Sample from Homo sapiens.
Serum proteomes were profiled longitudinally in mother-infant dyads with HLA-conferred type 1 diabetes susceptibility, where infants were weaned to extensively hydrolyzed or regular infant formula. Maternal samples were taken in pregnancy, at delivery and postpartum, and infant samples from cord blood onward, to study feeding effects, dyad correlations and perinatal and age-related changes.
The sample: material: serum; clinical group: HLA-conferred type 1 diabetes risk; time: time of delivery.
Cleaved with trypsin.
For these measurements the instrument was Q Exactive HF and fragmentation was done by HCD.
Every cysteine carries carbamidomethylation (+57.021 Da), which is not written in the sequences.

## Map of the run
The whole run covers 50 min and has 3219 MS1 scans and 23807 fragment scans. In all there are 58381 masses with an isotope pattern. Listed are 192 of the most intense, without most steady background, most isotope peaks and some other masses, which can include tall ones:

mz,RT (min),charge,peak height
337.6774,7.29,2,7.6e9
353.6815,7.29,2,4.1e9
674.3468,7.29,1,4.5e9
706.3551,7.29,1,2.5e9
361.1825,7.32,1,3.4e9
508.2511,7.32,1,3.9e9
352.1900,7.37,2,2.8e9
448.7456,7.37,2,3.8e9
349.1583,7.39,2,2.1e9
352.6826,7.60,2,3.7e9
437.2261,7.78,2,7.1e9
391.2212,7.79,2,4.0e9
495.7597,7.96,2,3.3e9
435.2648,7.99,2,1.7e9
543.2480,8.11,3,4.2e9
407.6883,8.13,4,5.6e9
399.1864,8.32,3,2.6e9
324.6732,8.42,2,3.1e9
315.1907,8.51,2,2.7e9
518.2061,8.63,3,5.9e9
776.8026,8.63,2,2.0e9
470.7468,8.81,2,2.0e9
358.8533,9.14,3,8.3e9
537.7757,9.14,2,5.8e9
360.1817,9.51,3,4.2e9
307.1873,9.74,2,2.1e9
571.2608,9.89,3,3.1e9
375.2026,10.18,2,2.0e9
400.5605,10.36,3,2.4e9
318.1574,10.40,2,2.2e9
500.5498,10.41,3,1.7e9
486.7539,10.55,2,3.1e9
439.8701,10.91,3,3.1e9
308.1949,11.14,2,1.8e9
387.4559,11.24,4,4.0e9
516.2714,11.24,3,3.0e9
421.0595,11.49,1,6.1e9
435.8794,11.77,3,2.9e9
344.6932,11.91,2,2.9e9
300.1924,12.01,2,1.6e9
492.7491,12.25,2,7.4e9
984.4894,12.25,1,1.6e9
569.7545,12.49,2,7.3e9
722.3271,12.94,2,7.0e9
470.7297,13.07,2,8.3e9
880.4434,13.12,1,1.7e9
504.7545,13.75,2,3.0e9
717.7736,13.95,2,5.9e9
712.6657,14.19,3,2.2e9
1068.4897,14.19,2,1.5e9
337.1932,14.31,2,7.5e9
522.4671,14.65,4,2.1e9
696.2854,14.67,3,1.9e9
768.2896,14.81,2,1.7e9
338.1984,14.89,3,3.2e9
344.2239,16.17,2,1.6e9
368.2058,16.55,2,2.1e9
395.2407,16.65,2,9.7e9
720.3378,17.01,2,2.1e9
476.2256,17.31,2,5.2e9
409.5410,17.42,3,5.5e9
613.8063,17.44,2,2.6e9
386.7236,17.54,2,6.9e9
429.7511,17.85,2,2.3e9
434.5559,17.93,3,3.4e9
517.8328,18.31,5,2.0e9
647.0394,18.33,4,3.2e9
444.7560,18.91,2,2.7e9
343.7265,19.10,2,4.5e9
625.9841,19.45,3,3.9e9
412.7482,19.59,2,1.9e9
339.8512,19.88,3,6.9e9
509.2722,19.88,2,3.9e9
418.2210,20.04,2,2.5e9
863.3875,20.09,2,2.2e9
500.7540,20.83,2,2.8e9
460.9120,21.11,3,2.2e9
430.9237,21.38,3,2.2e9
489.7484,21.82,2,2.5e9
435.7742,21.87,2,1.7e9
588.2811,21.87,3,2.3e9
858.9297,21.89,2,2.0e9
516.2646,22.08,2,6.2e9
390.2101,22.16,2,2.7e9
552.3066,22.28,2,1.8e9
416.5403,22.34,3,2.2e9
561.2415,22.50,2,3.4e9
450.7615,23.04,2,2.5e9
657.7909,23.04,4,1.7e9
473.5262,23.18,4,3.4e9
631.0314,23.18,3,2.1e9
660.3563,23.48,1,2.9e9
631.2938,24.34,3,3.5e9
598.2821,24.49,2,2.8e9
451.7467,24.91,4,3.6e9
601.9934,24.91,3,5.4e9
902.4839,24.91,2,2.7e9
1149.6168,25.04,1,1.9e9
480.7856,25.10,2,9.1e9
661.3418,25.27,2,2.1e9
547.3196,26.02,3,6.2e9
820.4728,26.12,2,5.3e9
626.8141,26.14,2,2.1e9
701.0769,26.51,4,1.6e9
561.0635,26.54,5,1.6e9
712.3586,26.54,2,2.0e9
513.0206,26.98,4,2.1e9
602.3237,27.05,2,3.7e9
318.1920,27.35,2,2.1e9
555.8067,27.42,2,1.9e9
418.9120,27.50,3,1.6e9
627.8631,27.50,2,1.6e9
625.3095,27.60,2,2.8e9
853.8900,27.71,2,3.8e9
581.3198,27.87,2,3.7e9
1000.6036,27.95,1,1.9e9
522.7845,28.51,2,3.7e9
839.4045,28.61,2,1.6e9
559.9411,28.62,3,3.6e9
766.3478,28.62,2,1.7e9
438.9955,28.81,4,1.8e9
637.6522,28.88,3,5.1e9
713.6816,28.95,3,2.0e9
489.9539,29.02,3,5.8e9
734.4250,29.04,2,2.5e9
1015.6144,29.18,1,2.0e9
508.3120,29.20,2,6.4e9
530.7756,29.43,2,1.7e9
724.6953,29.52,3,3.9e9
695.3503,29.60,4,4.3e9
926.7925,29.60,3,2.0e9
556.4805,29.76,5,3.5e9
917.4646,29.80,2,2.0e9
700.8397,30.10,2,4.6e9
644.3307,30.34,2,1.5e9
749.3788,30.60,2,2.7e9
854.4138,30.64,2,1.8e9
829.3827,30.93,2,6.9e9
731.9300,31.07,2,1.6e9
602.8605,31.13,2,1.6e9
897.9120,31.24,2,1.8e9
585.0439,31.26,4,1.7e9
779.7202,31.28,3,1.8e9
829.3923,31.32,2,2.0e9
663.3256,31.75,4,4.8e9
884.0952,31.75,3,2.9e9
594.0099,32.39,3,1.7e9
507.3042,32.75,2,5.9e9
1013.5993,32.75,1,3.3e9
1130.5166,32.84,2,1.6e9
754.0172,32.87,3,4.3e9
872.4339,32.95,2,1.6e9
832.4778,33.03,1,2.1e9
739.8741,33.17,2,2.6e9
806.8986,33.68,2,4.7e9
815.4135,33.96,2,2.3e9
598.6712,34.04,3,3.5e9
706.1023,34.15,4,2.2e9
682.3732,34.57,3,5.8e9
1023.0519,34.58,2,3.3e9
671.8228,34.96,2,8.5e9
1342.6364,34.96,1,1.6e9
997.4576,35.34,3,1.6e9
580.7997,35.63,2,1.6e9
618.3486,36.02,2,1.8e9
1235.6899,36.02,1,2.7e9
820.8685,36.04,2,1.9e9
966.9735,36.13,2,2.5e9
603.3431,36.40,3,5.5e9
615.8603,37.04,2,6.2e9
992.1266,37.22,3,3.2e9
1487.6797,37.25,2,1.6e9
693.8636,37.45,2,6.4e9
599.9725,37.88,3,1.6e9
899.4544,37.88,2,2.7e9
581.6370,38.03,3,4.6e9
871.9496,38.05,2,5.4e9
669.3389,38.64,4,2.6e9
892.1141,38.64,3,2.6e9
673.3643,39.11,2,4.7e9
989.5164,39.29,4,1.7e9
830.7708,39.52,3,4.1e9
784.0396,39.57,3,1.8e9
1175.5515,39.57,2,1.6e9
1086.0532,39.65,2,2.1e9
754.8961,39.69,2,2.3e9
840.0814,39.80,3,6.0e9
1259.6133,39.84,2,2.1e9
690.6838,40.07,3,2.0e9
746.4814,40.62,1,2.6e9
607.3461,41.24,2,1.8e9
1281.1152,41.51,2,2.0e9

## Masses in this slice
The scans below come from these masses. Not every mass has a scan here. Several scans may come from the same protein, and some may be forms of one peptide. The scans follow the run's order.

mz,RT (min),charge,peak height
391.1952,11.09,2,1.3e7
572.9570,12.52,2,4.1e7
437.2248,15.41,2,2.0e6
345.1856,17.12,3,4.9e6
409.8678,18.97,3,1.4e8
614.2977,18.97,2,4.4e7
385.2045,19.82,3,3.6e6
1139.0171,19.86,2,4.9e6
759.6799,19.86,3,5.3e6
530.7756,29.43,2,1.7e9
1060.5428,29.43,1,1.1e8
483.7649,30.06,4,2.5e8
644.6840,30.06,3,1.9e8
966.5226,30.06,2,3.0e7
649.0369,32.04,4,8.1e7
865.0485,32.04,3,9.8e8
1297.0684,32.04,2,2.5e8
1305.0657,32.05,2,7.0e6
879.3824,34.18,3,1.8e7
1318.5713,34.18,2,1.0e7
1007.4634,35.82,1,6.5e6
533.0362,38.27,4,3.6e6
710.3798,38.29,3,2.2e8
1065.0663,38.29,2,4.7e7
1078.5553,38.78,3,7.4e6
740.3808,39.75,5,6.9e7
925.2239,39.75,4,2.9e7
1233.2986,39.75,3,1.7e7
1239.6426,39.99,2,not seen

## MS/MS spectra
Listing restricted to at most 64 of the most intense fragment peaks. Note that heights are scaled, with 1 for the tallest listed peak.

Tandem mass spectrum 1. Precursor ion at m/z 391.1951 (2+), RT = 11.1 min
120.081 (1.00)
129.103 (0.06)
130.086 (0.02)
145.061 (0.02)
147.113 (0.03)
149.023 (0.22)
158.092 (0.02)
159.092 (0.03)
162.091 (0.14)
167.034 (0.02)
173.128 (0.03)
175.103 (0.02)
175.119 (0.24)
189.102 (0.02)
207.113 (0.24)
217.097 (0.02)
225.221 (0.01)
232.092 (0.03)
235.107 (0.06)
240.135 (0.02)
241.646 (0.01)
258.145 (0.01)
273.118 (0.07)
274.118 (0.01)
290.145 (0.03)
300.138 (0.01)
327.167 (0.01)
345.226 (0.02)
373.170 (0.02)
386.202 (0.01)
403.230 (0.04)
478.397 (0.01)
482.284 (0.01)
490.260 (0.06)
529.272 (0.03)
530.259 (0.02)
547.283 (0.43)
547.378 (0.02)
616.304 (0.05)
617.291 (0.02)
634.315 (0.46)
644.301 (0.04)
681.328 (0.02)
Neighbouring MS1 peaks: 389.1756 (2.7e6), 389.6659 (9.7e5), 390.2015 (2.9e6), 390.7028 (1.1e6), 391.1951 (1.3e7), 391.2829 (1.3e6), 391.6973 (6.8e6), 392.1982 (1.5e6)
Best candidate: FSGSLDR (firm, 99%)
Protein: Isoform 2 of Protocadherin gamma-C5 (PCDHGC5, Q9Y5F6-2)
Assigned peaks: {"immonium F": 120.08, "int. SG": 145.06, "y1-NH3": 158.09, "y1": 175.12, "a2": 207.11, "b2-H2O": 217.10, "int. SGS": 232.09, "b2": 235.11, "int. GSL-H2O": 240.14, "int. GSL": 258.15, "y2-NH3": 273.12, "b3-H2O": 274.12, "y2": 290.15, "int. GSLD": 373.17, "y3-NH3": 386.20, "y3": 403.23, "y4": 490.26, "y5-H2O": 529.27, "y5-NH3": 530.26, "y5": 547.28, "y6-H2O": 616.30, "y6-NH3": 617.29, "y6": 634.32}

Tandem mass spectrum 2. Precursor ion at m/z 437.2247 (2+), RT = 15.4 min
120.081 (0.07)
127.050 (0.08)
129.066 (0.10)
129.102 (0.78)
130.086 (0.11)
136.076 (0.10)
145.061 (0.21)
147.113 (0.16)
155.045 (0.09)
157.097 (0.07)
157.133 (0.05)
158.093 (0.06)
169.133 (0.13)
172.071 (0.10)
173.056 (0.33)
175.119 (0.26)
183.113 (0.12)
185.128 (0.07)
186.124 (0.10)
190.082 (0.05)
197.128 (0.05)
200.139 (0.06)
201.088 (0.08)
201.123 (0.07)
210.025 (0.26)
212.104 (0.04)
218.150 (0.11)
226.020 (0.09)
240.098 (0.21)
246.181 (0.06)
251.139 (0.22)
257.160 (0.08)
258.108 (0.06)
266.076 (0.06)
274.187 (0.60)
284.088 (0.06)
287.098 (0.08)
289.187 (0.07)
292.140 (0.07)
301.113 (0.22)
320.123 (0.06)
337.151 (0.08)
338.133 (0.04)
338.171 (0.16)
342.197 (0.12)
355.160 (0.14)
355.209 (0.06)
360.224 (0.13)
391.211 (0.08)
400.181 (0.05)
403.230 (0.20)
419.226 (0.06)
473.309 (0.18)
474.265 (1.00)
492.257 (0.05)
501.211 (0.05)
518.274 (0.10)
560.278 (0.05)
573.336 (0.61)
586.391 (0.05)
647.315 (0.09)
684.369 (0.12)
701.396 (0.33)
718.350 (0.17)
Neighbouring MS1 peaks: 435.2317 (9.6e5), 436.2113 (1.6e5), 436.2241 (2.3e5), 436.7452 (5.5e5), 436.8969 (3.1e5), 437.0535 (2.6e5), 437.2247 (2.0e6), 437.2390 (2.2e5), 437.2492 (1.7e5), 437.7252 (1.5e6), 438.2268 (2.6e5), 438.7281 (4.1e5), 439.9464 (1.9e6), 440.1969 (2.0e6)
Best candidate: [Carbamyl]-EQVAEVR (good, 90%)
Protein: Apolipoprotein E (APOE, P02649)
Assigned peaks: {"a1": 145.06, "y1-NH3": 158.09, "b1": 173.06, "y1": 175.12, "int. AE": 201.09, "y2-NH3": 257.16, "y2": 274.19, "b2-NH3": 284.09, "b2": 301.11, "y6-H2O++": 342.20, "b3": 400.18, "y3": 403.23, "y4": 474.27, "y5": 573.34, "y6-NH3": 684.37, "y6": 701.40}

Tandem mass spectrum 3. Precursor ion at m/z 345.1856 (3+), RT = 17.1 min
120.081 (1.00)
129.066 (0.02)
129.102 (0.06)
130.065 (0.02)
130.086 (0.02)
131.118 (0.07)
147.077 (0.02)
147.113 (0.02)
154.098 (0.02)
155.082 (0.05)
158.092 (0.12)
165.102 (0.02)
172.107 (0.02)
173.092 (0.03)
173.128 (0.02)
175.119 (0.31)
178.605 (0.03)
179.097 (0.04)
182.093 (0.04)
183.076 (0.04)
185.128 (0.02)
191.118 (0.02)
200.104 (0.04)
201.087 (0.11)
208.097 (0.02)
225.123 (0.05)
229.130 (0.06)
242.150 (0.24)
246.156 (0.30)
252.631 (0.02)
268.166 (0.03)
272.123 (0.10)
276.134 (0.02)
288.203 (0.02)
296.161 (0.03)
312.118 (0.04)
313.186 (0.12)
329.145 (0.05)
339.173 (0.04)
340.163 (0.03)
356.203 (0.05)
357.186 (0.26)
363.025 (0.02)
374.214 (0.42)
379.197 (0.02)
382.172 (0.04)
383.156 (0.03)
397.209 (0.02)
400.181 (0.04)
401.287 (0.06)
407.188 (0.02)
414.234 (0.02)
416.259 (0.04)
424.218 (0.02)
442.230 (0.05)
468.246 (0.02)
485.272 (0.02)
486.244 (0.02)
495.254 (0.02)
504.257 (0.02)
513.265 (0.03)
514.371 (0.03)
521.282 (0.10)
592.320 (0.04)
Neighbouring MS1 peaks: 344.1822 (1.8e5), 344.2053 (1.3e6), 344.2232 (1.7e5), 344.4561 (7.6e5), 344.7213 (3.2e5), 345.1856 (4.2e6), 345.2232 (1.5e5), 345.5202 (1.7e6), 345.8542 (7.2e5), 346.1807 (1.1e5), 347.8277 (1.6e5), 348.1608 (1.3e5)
Best candidate: LQAEAFQAR (firm, 99%)
Protein: Apolipoprotein E (APOE, P02649)
Assigned peaks: {"immonium F": 120.08, "y1-NH3": 158.09, "int. QA-CO": 172.11, "int. AE-CO": 173.09, "y1": 175.12, "y3-NH3++": 179.10, "int. AE-H2O": 183.08, "int. QA": 200.10, "int. AE": 201.09, "b2-NH3": 225.12, "y2-NH3": 229.13, "b2": 242.15, "y2": 246.16, "y4-NH3++": 252.63, "int. AEA": 272.12, "int. FQ": 276.13, "b3-NH3": 296.16, "b3": 313.19, "int. QAE": 329.15, "y3-H2O": 356.20, "y3-NH3": 357.19, "y3": 374.21, "int. QAEA": 400.18, "a4": 414.23, "b4-H2O": 424.22, "b4": 442.23, "a5": 485.27, "b5-H2O": 495.25, "y4-NH3": 504.26, "b5": 513.27, "y4": 521.28, "y5": 592.32}

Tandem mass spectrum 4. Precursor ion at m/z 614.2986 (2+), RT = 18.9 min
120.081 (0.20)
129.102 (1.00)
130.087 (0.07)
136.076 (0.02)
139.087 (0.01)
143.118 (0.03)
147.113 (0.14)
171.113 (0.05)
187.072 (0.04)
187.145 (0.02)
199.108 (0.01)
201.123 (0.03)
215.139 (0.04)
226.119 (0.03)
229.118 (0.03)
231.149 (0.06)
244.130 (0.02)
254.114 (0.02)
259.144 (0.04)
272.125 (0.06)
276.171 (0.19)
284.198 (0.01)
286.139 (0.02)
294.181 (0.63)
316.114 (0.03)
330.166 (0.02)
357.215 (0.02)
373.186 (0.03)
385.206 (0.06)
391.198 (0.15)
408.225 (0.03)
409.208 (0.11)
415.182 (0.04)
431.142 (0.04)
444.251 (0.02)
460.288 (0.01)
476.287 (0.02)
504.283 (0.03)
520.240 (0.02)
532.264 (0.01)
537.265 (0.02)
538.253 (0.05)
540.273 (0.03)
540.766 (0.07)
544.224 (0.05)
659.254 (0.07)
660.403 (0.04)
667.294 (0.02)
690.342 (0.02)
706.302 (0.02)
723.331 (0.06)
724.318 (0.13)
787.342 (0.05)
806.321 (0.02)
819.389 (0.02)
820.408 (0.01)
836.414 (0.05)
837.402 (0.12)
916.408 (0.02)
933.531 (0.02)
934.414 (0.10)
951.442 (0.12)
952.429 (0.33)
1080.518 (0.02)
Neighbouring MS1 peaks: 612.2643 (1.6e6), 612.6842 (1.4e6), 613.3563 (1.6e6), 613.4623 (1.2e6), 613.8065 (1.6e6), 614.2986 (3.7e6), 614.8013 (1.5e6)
Best candidate: FKDLGEEN[Deamidated]FK (firm, 99%)
Protein: Albumin (ALB, P02768)
Assigned peaks: {"immonium F": 120.08, "y1-H2O": 129.10, "y1-NH3": 130.09, "int. LG-CO": 143.12, "y1": 147.11, "int. LG": 171.11, "int. GE": 187.07, "int. DL-CO": 201.12, "int. DL": 229.12, "int. KD": 244.13, "b2-NH3": 259.14, "b2": 276.17, "int. DLG": 286.14, "y2": 294.18, "int. GEE": 316.11, "int. KDL": 357.22, "b3-H2O": 373.19, "b3": 391.20, "y3": 409.21, "int. DLGE": 415.18, "int. GEEN[Deamidated]": 431.14, "a4": 476.29, "b4": 504.28, "y4-H2O": 520.24, "y4": 538.25, "y9++": 540.77, "y5": 667.29, "b6": 690.34, "y6-H2O": 706.30, "y6": 724.32, "b7": 819.39, "y7": 837.40, "b8-H2O": 916.41, "b8": 934.41, "y8": 952.43, "y9": 1080.52}

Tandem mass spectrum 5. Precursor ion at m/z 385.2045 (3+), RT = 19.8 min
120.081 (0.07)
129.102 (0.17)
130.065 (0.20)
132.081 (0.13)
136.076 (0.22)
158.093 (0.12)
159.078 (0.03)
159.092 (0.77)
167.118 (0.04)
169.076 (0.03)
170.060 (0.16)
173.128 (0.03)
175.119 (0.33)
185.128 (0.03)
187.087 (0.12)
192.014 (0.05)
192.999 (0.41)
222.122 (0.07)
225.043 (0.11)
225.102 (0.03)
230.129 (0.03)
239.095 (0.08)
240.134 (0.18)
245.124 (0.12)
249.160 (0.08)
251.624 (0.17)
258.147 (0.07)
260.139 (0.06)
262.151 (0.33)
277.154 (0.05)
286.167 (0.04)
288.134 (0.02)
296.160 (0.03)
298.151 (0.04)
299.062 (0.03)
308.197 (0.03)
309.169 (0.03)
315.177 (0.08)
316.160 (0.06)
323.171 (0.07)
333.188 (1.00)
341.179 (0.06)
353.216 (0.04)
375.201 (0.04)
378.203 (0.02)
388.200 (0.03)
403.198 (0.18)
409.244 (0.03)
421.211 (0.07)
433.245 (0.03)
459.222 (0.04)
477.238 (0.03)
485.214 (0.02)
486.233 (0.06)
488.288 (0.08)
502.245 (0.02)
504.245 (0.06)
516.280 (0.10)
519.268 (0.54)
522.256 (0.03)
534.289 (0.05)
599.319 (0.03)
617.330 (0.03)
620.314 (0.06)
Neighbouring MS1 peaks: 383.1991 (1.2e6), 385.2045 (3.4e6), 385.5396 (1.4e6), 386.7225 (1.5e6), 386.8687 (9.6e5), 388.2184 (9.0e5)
Best candidate: EKYLTWASR (firm, 99%)
Protein: Immunoglobulin heavy constant alpha 1 (IGHA1, P01876) (or a close relative)
Assigned peaks: {"immonium Y": 136.08, "y1-NH3": 158.09, "int. AS": 159.08, "immonium W": 159.09, "y1": 175.12, "b2-H2O": 240.13, "y2-NH3": 245.12, "int. YL-CO": 249.16, "y4-NH3++": 251.62, "b2": 258.15, "y4++": 260.14, "y2": 262.15, "int. YL": 277.15, "int. TW": 288.13, "b5-H2O++": 309.17, "y3-H2O": 315.18, "y3-NH3": 316.16, "y3": 333.19, "int. YLT": 378.20, "b3-H2O": 403.20, "b3": 421.21, "y4-NH3": 502.25, "b4-H2O": 516.28, "y4": 519.27, "b4": 534.29, "b5-H2O": 617.33, "y5": 620.31}

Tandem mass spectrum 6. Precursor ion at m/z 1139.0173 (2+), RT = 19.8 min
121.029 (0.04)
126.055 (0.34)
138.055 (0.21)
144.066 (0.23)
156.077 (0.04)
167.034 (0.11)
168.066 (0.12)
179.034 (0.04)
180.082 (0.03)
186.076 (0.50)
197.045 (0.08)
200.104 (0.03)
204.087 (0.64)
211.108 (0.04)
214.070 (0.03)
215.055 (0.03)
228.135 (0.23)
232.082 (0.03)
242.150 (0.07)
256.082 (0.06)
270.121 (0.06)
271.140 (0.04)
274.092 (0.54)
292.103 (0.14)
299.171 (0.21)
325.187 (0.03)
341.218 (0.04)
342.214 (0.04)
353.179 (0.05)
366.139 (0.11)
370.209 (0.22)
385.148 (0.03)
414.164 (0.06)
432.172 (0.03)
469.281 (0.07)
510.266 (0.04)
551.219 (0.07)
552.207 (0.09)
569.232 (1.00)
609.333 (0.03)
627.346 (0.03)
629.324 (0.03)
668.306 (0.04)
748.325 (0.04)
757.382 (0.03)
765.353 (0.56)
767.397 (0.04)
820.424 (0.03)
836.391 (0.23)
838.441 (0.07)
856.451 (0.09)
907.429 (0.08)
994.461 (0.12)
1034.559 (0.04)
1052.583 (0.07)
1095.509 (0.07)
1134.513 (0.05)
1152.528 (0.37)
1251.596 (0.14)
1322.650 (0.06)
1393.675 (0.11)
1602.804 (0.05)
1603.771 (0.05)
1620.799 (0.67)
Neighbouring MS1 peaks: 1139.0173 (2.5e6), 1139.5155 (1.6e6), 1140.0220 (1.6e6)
Best candidate: VQAAVGTSAAPVPSDNH with O-linked sugar of composition HexNAc1Hex1NeuAc1 (+656.228 Da) (unlocalised) (good, 90%)
Protein: Apolipoprotein E (APOE, P02649)
Assigned peaks: {"ox HexNAc fragment": 138.06, "ox HexNAc fragment": 144.07, "y1": 156.08, "ox HexNAc-2H2O": 168.07, "ox HexNAc-H2O": 186.08, "int. QA": 200.10, "ox HexNAc": 204.09, "b2-NH3": 211.11, "b2": 228.14, "int. AAV": 242.15, "y2": 270.12, "int. QAA": 271.14, "ox NeuAc-H2O": 274.09, "ox NeuAc": 292.10, "b3": 299.17, "a4": 342.21, "b4-NH3": 353.18, "ox HexHexNAc": 366.14, "b4": 370.21, "y3": 385.15, "int. PSDN": 414.16, "b5": 469.28, "y5-H2O": 551.22, "y5-NH3": 552.21, "y5": 569.23, "b7-H2O": 609.33, "b7": 627.35, "y6": 668.31, "y7-NH3": 748.33, "y7": 765.35, "y8": 836.39, "b10-H2O": 838.44, "b10": 856.45, "y9": 907.43, "y10": 994.46, "b12-H2O": 1034.56, "b12": 1052.58, "y11": 1095.51, "y12-H2O": 1134.51, "y12": 1152.53, "y13": 1251.60, "y15": 1393.68, "Y0": 1620.80}

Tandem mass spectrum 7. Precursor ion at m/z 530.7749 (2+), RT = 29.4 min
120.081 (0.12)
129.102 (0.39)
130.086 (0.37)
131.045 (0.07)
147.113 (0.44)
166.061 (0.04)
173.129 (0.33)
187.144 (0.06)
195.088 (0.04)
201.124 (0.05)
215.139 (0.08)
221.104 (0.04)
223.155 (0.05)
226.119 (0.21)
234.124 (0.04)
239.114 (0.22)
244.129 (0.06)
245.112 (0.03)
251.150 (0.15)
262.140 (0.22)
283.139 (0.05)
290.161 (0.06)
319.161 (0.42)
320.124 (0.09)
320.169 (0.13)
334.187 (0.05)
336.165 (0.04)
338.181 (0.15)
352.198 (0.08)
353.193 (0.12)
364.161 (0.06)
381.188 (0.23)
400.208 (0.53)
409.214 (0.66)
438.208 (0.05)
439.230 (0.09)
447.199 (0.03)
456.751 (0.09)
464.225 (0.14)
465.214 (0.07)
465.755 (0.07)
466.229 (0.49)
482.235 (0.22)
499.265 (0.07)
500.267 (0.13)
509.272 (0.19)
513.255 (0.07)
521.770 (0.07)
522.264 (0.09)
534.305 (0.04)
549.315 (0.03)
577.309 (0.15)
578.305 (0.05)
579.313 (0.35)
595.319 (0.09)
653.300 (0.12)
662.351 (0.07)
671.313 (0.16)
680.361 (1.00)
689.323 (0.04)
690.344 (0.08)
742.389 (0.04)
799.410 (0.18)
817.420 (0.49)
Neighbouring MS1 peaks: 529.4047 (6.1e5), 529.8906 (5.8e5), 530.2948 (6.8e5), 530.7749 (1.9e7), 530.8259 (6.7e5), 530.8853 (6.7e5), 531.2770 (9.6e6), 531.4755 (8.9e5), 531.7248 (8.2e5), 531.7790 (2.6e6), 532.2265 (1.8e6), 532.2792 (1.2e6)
Best candidate: [Carbamyl]-SLHTLFGDK (good, 90%)
Protein: Albumin (ALB, P02768)
Assigned peaks: {"immonium F": 120.08, "y1-H2O": 129.10, "y1-NH3": 130.09, "b1": 131.05, "y1": 147.11, "int. TL-CO": 187.14, "int. TL": 215.14, "int. HT-H2O": 221.10, "int. LH-CO": 223.16, "b2-H2O": 226.12, "int. HT": 239.11, "b2": 244.13, "y2-NH3": 245.11, "int. LH": 251.15, "y2": 262.14, "y5++": 290.16, "y3": 319.16, "int. FGD": 320.12, "int. LHT-H2O": 334.19, "int. LHT": 352.20, "a3": 353.19, "b3": 381.19, "b7++": 400.21, "y7++": 409.21, "y8-H2O++": 456.75, "b4-H2O": 464.23, "y8++": 465.76, "y4": 466.23, "b4": 482.24, "int. HTLF": 499.27, "precursor-H2O++": 521.77, "precursor-NH3++": 522.26, "b5-H2O": 577.31, "y5": 579.31, "b5": 595.32, "y6-H2O": 662.35, "y6": 680.36, "b6": 742.39, "b7": 799.41, "y7": 817.42}

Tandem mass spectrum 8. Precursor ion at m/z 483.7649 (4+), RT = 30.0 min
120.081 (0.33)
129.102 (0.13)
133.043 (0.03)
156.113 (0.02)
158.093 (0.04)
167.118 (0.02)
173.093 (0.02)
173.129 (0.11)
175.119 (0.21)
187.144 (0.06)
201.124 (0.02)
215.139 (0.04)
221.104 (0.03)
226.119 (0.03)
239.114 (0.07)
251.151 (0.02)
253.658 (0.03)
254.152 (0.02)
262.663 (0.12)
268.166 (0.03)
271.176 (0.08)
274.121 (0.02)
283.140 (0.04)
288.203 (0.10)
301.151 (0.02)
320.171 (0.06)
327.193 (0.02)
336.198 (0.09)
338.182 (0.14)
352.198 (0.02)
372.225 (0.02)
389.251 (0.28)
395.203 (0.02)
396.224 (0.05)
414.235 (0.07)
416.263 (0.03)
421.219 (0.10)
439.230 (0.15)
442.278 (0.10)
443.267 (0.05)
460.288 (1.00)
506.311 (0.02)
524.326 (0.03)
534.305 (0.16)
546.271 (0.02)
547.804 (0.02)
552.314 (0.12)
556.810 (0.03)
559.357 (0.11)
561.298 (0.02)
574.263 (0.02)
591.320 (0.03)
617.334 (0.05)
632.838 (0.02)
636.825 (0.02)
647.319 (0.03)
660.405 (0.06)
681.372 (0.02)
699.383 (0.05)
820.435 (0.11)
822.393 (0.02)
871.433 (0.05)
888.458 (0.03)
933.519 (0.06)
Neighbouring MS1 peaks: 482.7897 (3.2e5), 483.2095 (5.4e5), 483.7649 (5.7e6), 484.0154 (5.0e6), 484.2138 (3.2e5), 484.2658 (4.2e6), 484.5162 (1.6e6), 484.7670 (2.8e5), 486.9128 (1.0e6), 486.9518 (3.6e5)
Best candidate: SLHTLFGDKLCTVATLR (firm, 99%)
Protein: Albumin (ALB, P02768)
Assigned peaks: {"immonium F": 120.08, "immonium C(cam)": 133.04, "y1-NH3": 158.09, "int. AT": 173.09, "a2": 173.13, "y1": 175.12, "int. TL-CO": 187.14, "b2": 201.12, "int. TL": 215.14, "int. HT-H2O": 221.10, "int. HT": 239.11, "int. LH": 251.15, "y2-NH3": 271.18, "int. LC": 274.12, "y2": 288.20, "int. GDK": 301.15, "b3-H2O": 320.17, "b3": 338.18, "int. LHT": 352.20, "y3-NH3": 372.23, "y3": 389.25, "int. GDKL": 414.24, "b4-H2O": 421.22, "b4": 439.23, "y4-H2O": 442.28, "y4": 460.29, "b5-H2O": 534.31, "b10-H2O++": 547.80, "b5": 552.31, "b10++": 556.81, "y5": 559.36, "y11++": 617.33, "b11++": 636.83, "y6": 660.41, "b6-H2O": 681.37, "b6": 699.38, "y7": 820.44, "b8": 871.43, "y8": 933.52}

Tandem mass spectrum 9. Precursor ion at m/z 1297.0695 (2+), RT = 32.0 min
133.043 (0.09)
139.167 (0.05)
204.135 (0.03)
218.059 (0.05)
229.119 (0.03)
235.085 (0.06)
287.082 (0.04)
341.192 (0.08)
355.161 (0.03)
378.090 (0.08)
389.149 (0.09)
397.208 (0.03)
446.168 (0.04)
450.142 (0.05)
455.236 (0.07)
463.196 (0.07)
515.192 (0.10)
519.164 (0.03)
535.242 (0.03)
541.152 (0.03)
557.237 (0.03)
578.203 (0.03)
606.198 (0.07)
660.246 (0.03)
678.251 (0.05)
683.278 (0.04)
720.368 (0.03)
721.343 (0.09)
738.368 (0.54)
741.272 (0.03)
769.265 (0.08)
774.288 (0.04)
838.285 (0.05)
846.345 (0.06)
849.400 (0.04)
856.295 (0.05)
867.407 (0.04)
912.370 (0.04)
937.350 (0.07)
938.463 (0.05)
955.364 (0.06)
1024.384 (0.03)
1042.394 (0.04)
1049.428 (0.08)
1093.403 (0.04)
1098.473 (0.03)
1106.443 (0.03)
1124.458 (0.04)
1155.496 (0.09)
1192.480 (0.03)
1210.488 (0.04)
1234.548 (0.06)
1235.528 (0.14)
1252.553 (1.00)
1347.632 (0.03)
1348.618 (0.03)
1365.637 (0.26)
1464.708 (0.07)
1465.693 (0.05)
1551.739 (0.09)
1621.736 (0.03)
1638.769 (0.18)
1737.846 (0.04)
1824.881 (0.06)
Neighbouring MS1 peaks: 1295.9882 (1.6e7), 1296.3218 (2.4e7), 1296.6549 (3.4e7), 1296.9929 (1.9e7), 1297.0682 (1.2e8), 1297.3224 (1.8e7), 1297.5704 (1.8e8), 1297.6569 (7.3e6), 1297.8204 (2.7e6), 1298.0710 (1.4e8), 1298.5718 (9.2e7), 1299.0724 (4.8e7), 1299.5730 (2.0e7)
Best candidate: DLCGCYSVSSVLPGCAEPWNHGK (firm, 99%)
Protein: Immunoglobulin heavy constant alpha 1 (IGHA1, P01876)
Assigned peaks: {"immonium C(cam)": 133.04, "y2": 204.14, "int. CG": 218.06, "b2": 229.12, "y3": 341.19, "int. CGC": 378.09, "b3": 389.15, "b4": 446.17, "y4": 455.24, "int. PGCAE": 515.19, "int. PWNH": 535.24, "int. CGCY": 541.15, "a5": 578.20, "b5": 606.20, "y6-NH3": 721.34, "y6": 738.37, "a6": 741.27, "b6": 769.27, "b7-H2O": 838.29, "y7-H2O": 849.40, "b7": 856.30, "y7": 867.41, "b8-H2O": 937.35, "b8": 955.36, "b9-H2O": 1024.38, "b9": 1042.39, "y9": 1098.47, "y10": 1155.50, "b11-H2O": 1210.49, "y11-H2O": 1234.55, "y11-NH3": 1235.53, "y11": 1252.55, "y12-H2O": 1347.63, "y12-NH3": 1348.62, "y12": 1365.64, "y13": 1464.71, "y14": 1551.74, "y15-NH3": 1621.74, "y15": 1638.77, "y16": 1737.85, "y17": 1824.88}

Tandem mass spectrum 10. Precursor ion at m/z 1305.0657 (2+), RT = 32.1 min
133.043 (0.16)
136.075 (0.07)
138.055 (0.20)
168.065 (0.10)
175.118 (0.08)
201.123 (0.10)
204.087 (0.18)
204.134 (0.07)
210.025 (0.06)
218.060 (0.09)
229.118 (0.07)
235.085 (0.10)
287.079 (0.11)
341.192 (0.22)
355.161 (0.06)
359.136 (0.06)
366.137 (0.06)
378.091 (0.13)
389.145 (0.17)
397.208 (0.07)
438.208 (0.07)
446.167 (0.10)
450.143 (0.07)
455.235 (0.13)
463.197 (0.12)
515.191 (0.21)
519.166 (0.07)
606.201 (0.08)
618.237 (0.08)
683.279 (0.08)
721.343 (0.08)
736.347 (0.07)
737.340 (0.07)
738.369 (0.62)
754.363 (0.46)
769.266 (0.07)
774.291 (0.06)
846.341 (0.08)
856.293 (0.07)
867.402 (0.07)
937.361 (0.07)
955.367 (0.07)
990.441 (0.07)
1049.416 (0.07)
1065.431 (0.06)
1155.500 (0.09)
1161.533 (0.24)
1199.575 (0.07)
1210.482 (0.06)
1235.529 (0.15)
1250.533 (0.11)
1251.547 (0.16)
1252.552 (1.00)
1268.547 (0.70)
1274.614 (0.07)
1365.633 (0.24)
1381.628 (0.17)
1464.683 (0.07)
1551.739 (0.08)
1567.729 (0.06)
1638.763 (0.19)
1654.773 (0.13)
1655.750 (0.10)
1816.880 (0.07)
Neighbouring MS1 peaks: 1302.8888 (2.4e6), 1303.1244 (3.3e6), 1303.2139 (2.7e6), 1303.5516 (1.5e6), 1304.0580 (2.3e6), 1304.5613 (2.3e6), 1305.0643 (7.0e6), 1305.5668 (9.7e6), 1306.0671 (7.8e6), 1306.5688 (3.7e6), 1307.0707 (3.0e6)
Relative to scan 9, this peptide measures about 15.99 Da heavier. The peaks in common include scan 9's b7, b8, y2, y3, y4, y6, y7 and y10. Shifted by that mass: that scan's y11 to 1268.55, y12 to 1381.63, y14 to 1567.73, y15 to 1654.77.
Best candidate: DLCGCYSVSSVLP[Oxidation]GCAEPWNHGK (fair, 70%)
Protein: Immunoglobulin heavy constant alpha 1 (IGHA1, P01876), if the peptide is right
Assigned peaks: {"immonium C(cam)": 133.04, "immonium Y": 136.08, "a2": 201.12, "y2": 204.13, "b2": 229.12, "y3": 341.19, "int. CGC": 378.09, "b3": 389.15, "y4-NH3": 438.21, "b4": 446.17, "y4": 455.24, "b5": 606.20, "y6-NH3": 721.34, "y6": 738.37, "b6": 769.27, "b7": 856.29, "y7": 867.40, "b8-H2O": 937.36, "b8": 955.37, "y10": 1155.50, "b11-H2O": 1210.48, "y11-H2O": 1250.53, "y11": 1268.55, "y12": 1381.63, "y14": 1567.73, "y15": 1654.77}

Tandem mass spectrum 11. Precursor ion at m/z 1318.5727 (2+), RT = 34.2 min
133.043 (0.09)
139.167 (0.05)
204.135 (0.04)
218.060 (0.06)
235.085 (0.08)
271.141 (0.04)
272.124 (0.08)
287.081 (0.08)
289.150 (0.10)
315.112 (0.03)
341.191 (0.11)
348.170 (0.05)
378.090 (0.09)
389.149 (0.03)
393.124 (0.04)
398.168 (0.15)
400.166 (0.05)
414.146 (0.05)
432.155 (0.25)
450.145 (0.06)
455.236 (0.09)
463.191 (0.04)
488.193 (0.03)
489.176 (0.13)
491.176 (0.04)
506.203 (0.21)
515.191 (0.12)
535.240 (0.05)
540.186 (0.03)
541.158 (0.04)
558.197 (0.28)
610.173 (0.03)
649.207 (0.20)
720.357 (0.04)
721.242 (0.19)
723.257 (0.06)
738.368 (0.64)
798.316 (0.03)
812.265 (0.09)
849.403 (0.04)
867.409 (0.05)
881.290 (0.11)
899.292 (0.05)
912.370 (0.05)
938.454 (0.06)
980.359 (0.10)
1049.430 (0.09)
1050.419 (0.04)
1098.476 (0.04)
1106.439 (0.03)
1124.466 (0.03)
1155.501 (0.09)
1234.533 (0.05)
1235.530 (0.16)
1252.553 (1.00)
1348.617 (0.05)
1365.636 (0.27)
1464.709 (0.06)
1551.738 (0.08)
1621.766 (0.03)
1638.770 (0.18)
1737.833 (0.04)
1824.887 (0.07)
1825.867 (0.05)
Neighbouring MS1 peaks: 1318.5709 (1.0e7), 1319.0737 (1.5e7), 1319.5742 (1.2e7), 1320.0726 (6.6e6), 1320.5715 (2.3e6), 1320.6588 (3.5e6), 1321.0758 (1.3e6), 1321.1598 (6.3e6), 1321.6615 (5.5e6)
Compared with scan 9, the neutral mass is about 43.01 Da heavier. Shared peaks include that scan's y9, y10, y11, y12, y13, y14, y15 and y16. Shifted by that mass: scan 9's b2 to 272.12, b3 to 432.16, b4 to 489.18, b5 to 649.21, b6 to 812.27.
Best candidate: [Carbamyl]-DLCGCYSVSSVLPGCAEPWNHGK (good, 90%)
Protein: Immunoglobulin heavy constant alpha 1 (IGHA1, P01876)
Assigned peaks: {"immonium C(cam)": 133.04, "y2": 204.14, "int. CG": 218.06, "b2": 272.12, "int. PGC": 315.11, "y3": 341.19, "int. CGC": 378.09, "b3-H2O": 414.15, "b3": 432.16, "y4": 455.24, "b4": 489.18, "int. LCGC": 491.18, "int. PGCAE": 515.19, "int. PWNH": 535.24, "b5": 649.21, "y6": 738.37, "b6": 812.27, "y7-H2O": 849.40, "y7": 867.41, "b7-H2O": 881.29, "y8": 938.45, "b8-H2O": 980.36, "y9": 1098.48, "y10": 1155.50, "y11-H2O": 1234.53, "y11-NH3": 1235.53, "y11": 1252.55, "y12-NH3": 1348.62, "y12": 1365.64, "y13": 1464.71, "y14": 1551.74, "y15": 1638.77, "y16": 1737.83}

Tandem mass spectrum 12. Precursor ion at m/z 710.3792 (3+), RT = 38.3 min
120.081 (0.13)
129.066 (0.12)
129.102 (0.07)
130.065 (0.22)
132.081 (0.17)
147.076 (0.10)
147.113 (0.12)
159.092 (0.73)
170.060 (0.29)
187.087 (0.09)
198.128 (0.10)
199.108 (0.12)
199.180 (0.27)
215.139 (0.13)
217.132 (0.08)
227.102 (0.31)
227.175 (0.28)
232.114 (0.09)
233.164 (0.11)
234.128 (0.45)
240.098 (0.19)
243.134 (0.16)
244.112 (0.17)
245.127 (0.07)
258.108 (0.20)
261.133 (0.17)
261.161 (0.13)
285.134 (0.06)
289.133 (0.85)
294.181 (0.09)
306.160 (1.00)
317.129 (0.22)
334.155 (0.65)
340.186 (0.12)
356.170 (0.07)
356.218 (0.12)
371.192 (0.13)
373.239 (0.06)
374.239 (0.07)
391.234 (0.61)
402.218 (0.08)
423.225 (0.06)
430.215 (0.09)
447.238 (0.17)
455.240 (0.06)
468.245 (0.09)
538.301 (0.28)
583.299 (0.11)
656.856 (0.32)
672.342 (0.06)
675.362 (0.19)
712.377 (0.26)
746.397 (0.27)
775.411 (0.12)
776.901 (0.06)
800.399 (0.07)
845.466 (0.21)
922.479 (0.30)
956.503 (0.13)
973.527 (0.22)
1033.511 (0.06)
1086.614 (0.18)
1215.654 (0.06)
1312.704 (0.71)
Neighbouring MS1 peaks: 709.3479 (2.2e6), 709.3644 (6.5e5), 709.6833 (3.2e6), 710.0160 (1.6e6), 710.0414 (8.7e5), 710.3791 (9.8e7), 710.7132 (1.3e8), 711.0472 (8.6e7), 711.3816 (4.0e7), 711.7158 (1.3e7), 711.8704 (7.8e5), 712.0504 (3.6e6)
Best candidate: WFLLEQPEIQVAHFPFK (firm, 99%)
Protein: Alpha-2-antiplasmin (SERPINF2, P08697)
Assigned peaks: {"immonium F": 120.08, "y1-H2O": 129.10, "y1": 147.11, "immonium W": 159.09, "int. PE-CO": 199.11, "int. LL-CO": 199.18, "int. LE-CO": 215.14, "int. FP-CO": 217.13, "int. PE": 227.10, "int. LL": 227.18, "int. FL-CO": 233.16, "int. EQ-H2O": 240.10, "int. LE": 243.13, "int. FP": 245.13, "int. EQ": 258.11, "int. FL": 261.16, "int. HF": 285.13, "y2": 294.18, "a2": 306.16, "b2": 334.16, "int. PEI": 340.19, "int. AHF": 356.17, "int. LLE": 356.22, "int. LEQ": 371.19, "y3": 391.23, "b3": 447.24, "int. VAHF": 455.24, "int. LEQP": 468.25, "y4": 538.30, "y11++": 656.86, "y5": 675.36, "y12-NH3++": 712.38, "y6": 746.40, "b6-NH3": 800.40, "y7": 845.47, "y8-NH3": 956.50, "y8": 973.53, "y9": 1086.61, "y10": 1215.65, "y11": 1312.70}

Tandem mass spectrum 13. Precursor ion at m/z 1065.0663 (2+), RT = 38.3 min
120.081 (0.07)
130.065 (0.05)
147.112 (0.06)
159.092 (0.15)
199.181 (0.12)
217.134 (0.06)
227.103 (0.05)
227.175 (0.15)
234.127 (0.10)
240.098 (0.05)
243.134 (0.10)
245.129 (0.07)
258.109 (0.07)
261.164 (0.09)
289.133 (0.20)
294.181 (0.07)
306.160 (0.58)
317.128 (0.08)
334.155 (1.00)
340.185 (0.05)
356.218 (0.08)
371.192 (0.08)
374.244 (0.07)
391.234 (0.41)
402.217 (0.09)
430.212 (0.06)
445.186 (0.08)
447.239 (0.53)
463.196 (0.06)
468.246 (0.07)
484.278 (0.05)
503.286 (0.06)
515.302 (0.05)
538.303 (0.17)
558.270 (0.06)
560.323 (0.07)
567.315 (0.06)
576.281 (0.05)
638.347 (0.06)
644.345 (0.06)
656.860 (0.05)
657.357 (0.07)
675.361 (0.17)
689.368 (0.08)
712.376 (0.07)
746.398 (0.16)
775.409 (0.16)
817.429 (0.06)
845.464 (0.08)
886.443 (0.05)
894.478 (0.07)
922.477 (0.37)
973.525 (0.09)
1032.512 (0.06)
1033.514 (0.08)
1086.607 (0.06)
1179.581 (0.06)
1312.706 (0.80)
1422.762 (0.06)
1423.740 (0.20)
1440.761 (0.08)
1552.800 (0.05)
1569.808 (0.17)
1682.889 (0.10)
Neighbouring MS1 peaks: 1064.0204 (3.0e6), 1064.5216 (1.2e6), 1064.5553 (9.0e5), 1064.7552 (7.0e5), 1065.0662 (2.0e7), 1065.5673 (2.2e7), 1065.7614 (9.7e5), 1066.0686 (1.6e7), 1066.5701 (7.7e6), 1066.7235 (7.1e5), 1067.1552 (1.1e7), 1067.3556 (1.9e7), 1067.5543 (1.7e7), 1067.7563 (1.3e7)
Same neutral mass as scan 12, at another charge and at about the same time. Shared peaks include that scan's y4, y5, y6, y7, y8, y9, y11 and y11++.
Best candidate: WFLLEQPEIQVAHFPFK (firm, 99%)
Protein: Alpha-2-antiplasmin (SERPINF2, P08697)
Assigned peaks: {"immonium F": 120.08, "y1": 147.11, "immonium W": 159.09, "int. LL-CO": 199.18, "int. FP-CO": 217.13, "int. PE": 227.10, "int. LL": 227.18, "int. EQ-H2O": 240.10, "int. LE": 243.13, "int. FP": 245.13, "int. EQ": 258.11, "y2": 294.18, "a2": 306.16, "b2": 334.16, "int. PEI": 340.19, "int. LLE": 356.22, "int. LEQ": 371.19, "int. FLL": 374.24, "y3": 391.23, "b3": 447.24, "int. LEQP": 468.25, "int. LLEQ": 484.28, "int. FLLE": 503.29, "y4": 538.30, "b4": 560.32, "int. PEIQV": 567.32, "int. PEIQVA": 638.35, "y11++": 656.86, "y11++ isotope": 657.36, "y5": 675.36, "b5": 689.37, "y12-NH3++": 712.38, "y6": 746.40, "b6": 817.43, "y7": 845.46, "y8": 973.53, "y9": 1086.61, "y11": 1312.71, "y12-H2O": 1422.76, "y12-NH3": 1423.74, "y12": 1440.76, "y13": 1569.81, "y14": 1682.89}

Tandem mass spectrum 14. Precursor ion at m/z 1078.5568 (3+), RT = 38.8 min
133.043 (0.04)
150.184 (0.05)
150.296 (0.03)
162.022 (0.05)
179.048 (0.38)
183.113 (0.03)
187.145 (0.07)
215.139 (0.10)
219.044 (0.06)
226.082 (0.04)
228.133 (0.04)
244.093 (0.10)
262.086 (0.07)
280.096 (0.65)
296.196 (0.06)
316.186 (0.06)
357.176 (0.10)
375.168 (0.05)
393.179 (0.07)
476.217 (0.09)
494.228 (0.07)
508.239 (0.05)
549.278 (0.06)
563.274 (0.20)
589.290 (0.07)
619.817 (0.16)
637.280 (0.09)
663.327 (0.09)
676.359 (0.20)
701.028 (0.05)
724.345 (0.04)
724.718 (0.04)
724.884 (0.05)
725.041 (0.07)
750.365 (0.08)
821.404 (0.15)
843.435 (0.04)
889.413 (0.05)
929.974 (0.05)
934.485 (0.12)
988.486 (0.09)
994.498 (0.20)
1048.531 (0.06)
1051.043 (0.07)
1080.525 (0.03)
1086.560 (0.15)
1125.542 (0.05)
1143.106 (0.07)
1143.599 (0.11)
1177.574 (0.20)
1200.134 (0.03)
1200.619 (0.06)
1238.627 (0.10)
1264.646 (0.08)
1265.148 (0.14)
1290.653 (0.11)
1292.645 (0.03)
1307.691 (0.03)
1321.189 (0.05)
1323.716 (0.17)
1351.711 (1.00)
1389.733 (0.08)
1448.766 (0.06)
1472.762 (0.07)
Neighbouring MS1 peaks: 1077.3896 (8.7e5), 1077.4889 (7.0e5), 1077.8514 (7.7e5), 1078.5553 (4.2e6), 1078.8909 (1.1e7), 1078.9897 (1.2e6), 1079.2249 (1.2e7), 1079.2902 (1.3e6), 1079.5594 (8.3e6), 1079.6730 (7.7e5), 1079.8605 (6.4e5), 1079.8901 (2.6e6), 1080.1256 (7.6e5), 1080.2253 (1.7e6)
Best candidate: SGNTFRPEVHLLPPPSEELALNELVTLTC (firm, 99%)
Protein: Immunoglobulin heavy constant alpha 1 (IGHA1, P01876) (or a close relative)
Assigned peaks: {"immonium C(cam)": 133.04, "y1": 179.05, "int. TL-CO": 187.15, "int. TL": 215.14, "int. NE-H2O": 226.08, "int. LN": 228.13, "int. NE": 244.09, "y2-H2O": 262.09, "y2": 280.10, "int. TLT": 316.19, "int. LNE": 357.18, "y3-H2O": 375.17, "y3": 393.18, "y4-H2O": 476.22, "y4": 494.23, "int. PPPSE": 508.24, "b10++": 563.27, "b11++": 619.82, "int. PPPSEE": 637.28, "b6": 663.33, "b12++": 676.36, "b13++": 724.88, "b8": 889.41, "b17++": 929.97, "b9": 988.49, "b18++": 994.50, "b19++": 1051.04, "b20++": 1086.56, "b10": 1125.54, "b21++": 1143.11, "b21++ isotope": 1143.60, "b22++": 1200.13, "b11": 1238.63, "b23++": 1264.65, "b23++ isotope": 1265.15, "b24++": 1321.19, "a12": 1323.72, "b12": 1351.71, "b13": 1448.77}

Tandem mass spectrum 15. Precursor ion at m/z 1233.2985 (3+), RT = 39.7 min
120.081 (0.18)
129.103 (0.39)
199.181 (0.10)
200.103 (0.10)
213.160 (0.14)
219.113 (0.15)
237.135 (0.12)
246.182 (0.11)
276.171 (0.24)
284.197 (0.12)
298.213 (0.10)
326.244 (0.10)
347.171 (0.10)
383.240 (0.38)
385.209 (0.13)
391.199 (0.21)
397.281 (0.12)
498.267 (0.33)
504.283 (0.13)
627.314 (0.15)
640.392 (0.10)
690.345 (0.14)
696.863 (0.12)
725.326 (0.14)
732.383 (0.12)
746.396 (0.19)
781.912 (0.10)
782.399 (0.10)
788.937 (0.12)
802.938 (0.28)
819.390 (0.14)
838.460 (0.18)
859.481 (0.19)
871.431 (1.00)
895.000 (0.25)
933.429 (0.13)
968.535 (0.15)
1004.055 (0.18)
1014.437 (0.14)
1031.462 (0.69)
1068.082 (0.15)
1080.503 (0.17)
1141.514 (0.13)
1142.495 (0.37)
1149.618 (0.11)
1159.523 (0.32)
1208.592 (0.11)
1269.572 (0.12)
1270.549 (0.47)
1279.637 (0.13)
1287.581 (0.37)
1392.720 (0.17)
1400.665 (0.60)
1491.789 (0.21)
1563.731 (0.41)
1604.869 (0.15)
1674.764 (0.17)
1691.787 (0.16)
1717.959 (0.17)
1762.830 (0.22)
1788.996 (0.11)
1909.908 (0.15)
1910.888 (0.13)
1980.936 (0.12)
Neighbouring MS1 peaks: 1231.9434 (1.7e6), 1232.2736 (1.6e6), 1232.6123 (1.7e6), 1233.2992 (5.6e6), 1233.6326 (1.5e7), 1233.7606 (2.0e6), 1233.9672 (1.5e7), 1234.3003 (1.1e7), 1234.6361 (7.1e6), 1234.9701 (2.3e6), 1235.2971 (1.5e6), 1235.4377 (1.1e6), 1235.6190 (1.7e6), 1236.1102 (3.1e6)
Relative to scan 4, the neutral mass is about 2470.29 Da heavier. Shared peaks include scan 4's b2, b3, b4, b6 and b7.
Best candidate: FKDLGEENFKALVLIAFAQYLQQCPFEDHVK (firm, 99%)
Protein: Albumin (ALB, P02768)
Assigned peaks: {"immonium F": 120.08, "y1-H2O": 129.10, "int. AQ": 200.10, "int. LV": 213.16, "int. AF": 219.11, "int. HV": 237.14, "y2": 246.18, "b2": 276.17, "int. ALV": 284.20, "int. LIA": 298.21, "int. LVL": 326.24, "int. FAQ": 347.17, "y3": 383.24, "b3": 391.20, "int. ALVL": 397.28, "y4": 498.27, "b4": 504.28, "y5": 627.31, "b6": 690.35, "b12++": 696.86, "int. PFEDHV": 725.33, "b13++": 746.40, "b14++": 802.94, "b7": 819.39, "b15++": 859.48, "y7": 871.43, "b16++": 895.00, "b8": 933.43, "b17++": 968.54, "b18++": 1004.06, "y8-NH3": 1014.44, "y8": 1031.46, "b19++": 1068.08, "b9": 1080.50, "y9-H2O": 1141.51, "y9-NH3": 1142.50, "b20++": 1149.62, "y9": 1159.52, "b10": 1208.59, "y10-H2O": 1269.57, "y10-NH3": 1270.55, "b11": 1279.64, "y10": 1287.58, "b12": 1392.72, "y11": 1400.67, "b13": 1491.79, "y12": 1563.73, "b14": 1604.87, "y13-NH3": 1674.76, "y13": 1691.79, "b15": 1717.96, "y14": 1762.83, "b16": 1789.00, "y15": 1909.91, "y16": 1980.94}

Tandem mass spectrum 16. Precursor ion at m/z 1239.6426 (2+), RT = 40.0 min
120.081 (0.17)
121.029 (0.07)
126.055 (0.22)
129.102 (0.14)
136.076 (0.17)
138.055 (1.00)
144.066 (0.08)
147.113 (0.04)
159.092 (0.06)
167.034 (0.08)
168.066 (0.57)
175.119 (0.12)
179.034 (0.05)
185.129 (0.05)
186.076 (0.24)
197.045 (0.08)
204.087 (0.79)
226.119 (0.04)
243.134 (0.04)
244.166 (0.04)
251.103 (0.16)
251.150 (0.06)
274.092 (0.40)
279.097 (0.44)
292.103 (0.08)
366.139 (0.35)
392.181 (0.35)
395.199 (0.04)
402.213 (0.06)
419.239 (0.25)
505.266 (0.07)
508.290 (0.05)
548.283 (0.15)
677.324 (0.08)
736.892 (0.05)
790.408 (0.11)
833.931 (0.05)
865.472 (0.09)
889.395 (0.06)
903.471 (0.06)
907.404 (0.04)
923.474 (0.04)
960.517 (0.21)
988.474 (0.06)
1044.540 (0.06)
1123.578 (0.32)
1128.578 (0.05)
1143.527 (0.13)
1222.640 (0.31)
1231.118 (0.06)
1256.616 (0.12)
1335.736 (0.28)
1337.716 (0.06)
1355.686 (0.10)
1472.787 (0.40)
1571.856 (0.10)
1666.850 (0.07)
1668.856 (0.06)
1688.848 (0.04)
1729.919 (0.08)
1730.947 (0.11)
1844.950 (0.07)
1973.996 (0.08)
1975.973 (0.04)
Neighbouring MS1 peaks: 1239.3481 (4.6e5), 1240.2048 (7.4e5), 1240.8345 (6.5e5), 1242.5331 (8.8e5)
Best candidate: DYLIEDGTVHLVYGILEEPFR (good, 90%)
Protein: Dopamine beta-hydroxylase (DBH, P09172)
Assigned peaks: {"immonium F": 120.08, "immonium Y": 136.08, "y1": 175.12, "int. IE": 243.13, "a2": 251.10, "int. HL": 251.15, "b2": 279.10, "b3": 392.18, "y3-NH3": 402.21, "y3": 419.24, "b4": 505.27, "y4": 548.28, "y5": 677.32, "y12++": 736.89, "y6": 790.41, "y15++": 865.47, "b8-H2O": 889.40, "b8": 907.40, "y8": 960.52, "y9": 1123.58, "b10": 1143.53, "y10": 1222.64, "precursor-NH3++": 1231.12, "b11": 1256.62, "y11": 1335.74, "b12": 1355.69, "y12": 1472.79, "y13": 1571.86, "b15": 1688.85, "y15": 1729.92, "y16": 1844.95, "y17": 1974.00}

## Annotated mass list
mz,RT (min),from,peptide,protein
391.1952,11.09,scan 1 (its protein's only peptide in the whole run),FSGSLDR,PCDHGC5 (rests on one peptide)
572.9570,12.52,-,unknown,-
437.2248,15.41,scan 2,[Carbamyl]-EQVAEVR,APOE
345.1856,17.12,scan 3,LQAEAFQAR,APOE
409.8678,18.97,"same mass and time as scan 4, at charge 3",FKDLGEEN[Deamidated]FK,ALB
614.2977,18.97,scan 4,FKDLGEEN[Deamidated]FK,ALB
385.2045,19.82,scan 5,EKYLTWASR,IGHA1 (or a close relative)
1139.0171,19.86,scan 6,"VQAAVGTSAAPVPSDNH and O-linked sugar of composition HexNAc1Hex1NeuAc1 (+656.228 Da), position not fixed by the fragments",APOE
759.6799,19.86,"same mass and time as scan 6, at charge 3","VQAAVGTSAAPVPSDNH plus O-linked sugar of composition HexNAc1Hex1NeuAc1 (+656.228 Da), site not determined",APOE
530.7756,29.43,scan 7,[Carbamyl]-SLHTLFGDK,ALB
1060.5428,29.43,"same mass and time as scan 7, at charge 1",[Carbamyl]-SLHTLFGDK,ALB
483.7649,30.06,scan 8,SLHTLFGDKLCTVATLR,ALB
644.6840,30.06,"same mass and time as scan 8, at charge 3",SLHTLFGDKLCTVATLR,ALB
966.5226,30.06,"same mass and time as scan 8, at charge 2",SLHTLFGDKLCTVATLR,ALB
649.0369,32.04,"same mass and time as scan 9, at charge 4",DLCGCYSVSSVLPGCAEPWNHGK,IGHA1
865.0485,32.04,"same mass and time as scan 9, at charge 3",DLCGCYSVSSVLPGCAEPWNHGK,IGHA1
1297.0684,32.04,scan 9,DLCGCYSVSSVLPGCAEPWNHGK,IGHA1
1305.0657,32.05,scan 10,DLCGCYSVSSVLP[Oxidation]GCAEPWNHGK (uncertain),"IGHA1, if the peptide is right"
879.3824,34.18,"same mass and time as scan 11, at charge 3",[Carbamyl]-DLCGCYSVSSVLPGCAEPWNHGK,IGHA1
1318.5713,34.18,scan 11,[Carbamyl]-DLCGCYSVSSVLPGCAEPWNHGK,IGHA1
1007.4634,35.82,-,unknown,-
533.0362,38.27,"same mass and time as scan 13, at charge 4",WFLLEQPEIQVAHFPFK,SERPINF2
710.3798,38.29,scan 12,WFLLEQPEIQVAHFPFK,SERPINF2
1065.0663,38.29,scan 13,WFLLEQPEIQVAHFPFK,SERPINF2
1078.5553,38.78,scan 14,SGNTFRPEVHLLPPPSEELALNELVTLTC,IGHA1 (or a close relative)
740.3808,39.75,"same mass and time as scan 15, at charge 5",FKDLGEENFKALVLIAFAQYLQQCPFEDHVK,ALB
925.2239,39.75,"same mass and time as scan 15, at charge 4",FKDLGEENFKALVLIAFAQYLQQCPFEDHVK,ALB
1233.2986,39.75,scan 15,FKDLGEENFKALVLIAFAQYLQQCPFEDHVK,ALB
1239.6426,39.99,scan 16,DYLIEDGTVHLVYGILEEPFR,DBH

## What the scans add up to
- Scans 2, 3 and 6: 3 peptides of Apolipoprotein E (APOE, P02649). These scans cover residues 252-258, 270-278 and 301-317 of its 317 residues.
- Scans 4, 7, 8 and 15: 4 peptides of Albumin (ALB, P02768). These scans cover residues 35-65 and 89-105 of its 609 residues.
- Scans 5, 9, 11 and 14: 3 peptides of Immunoglobulin heavy constant alpha 1 (IGHA1, P01876). These scans cover residues 178-200, 222-250 and 274-282 of its 398 residues. 2 of the peptides could also come from a close relative. Scan 10 may belong here too.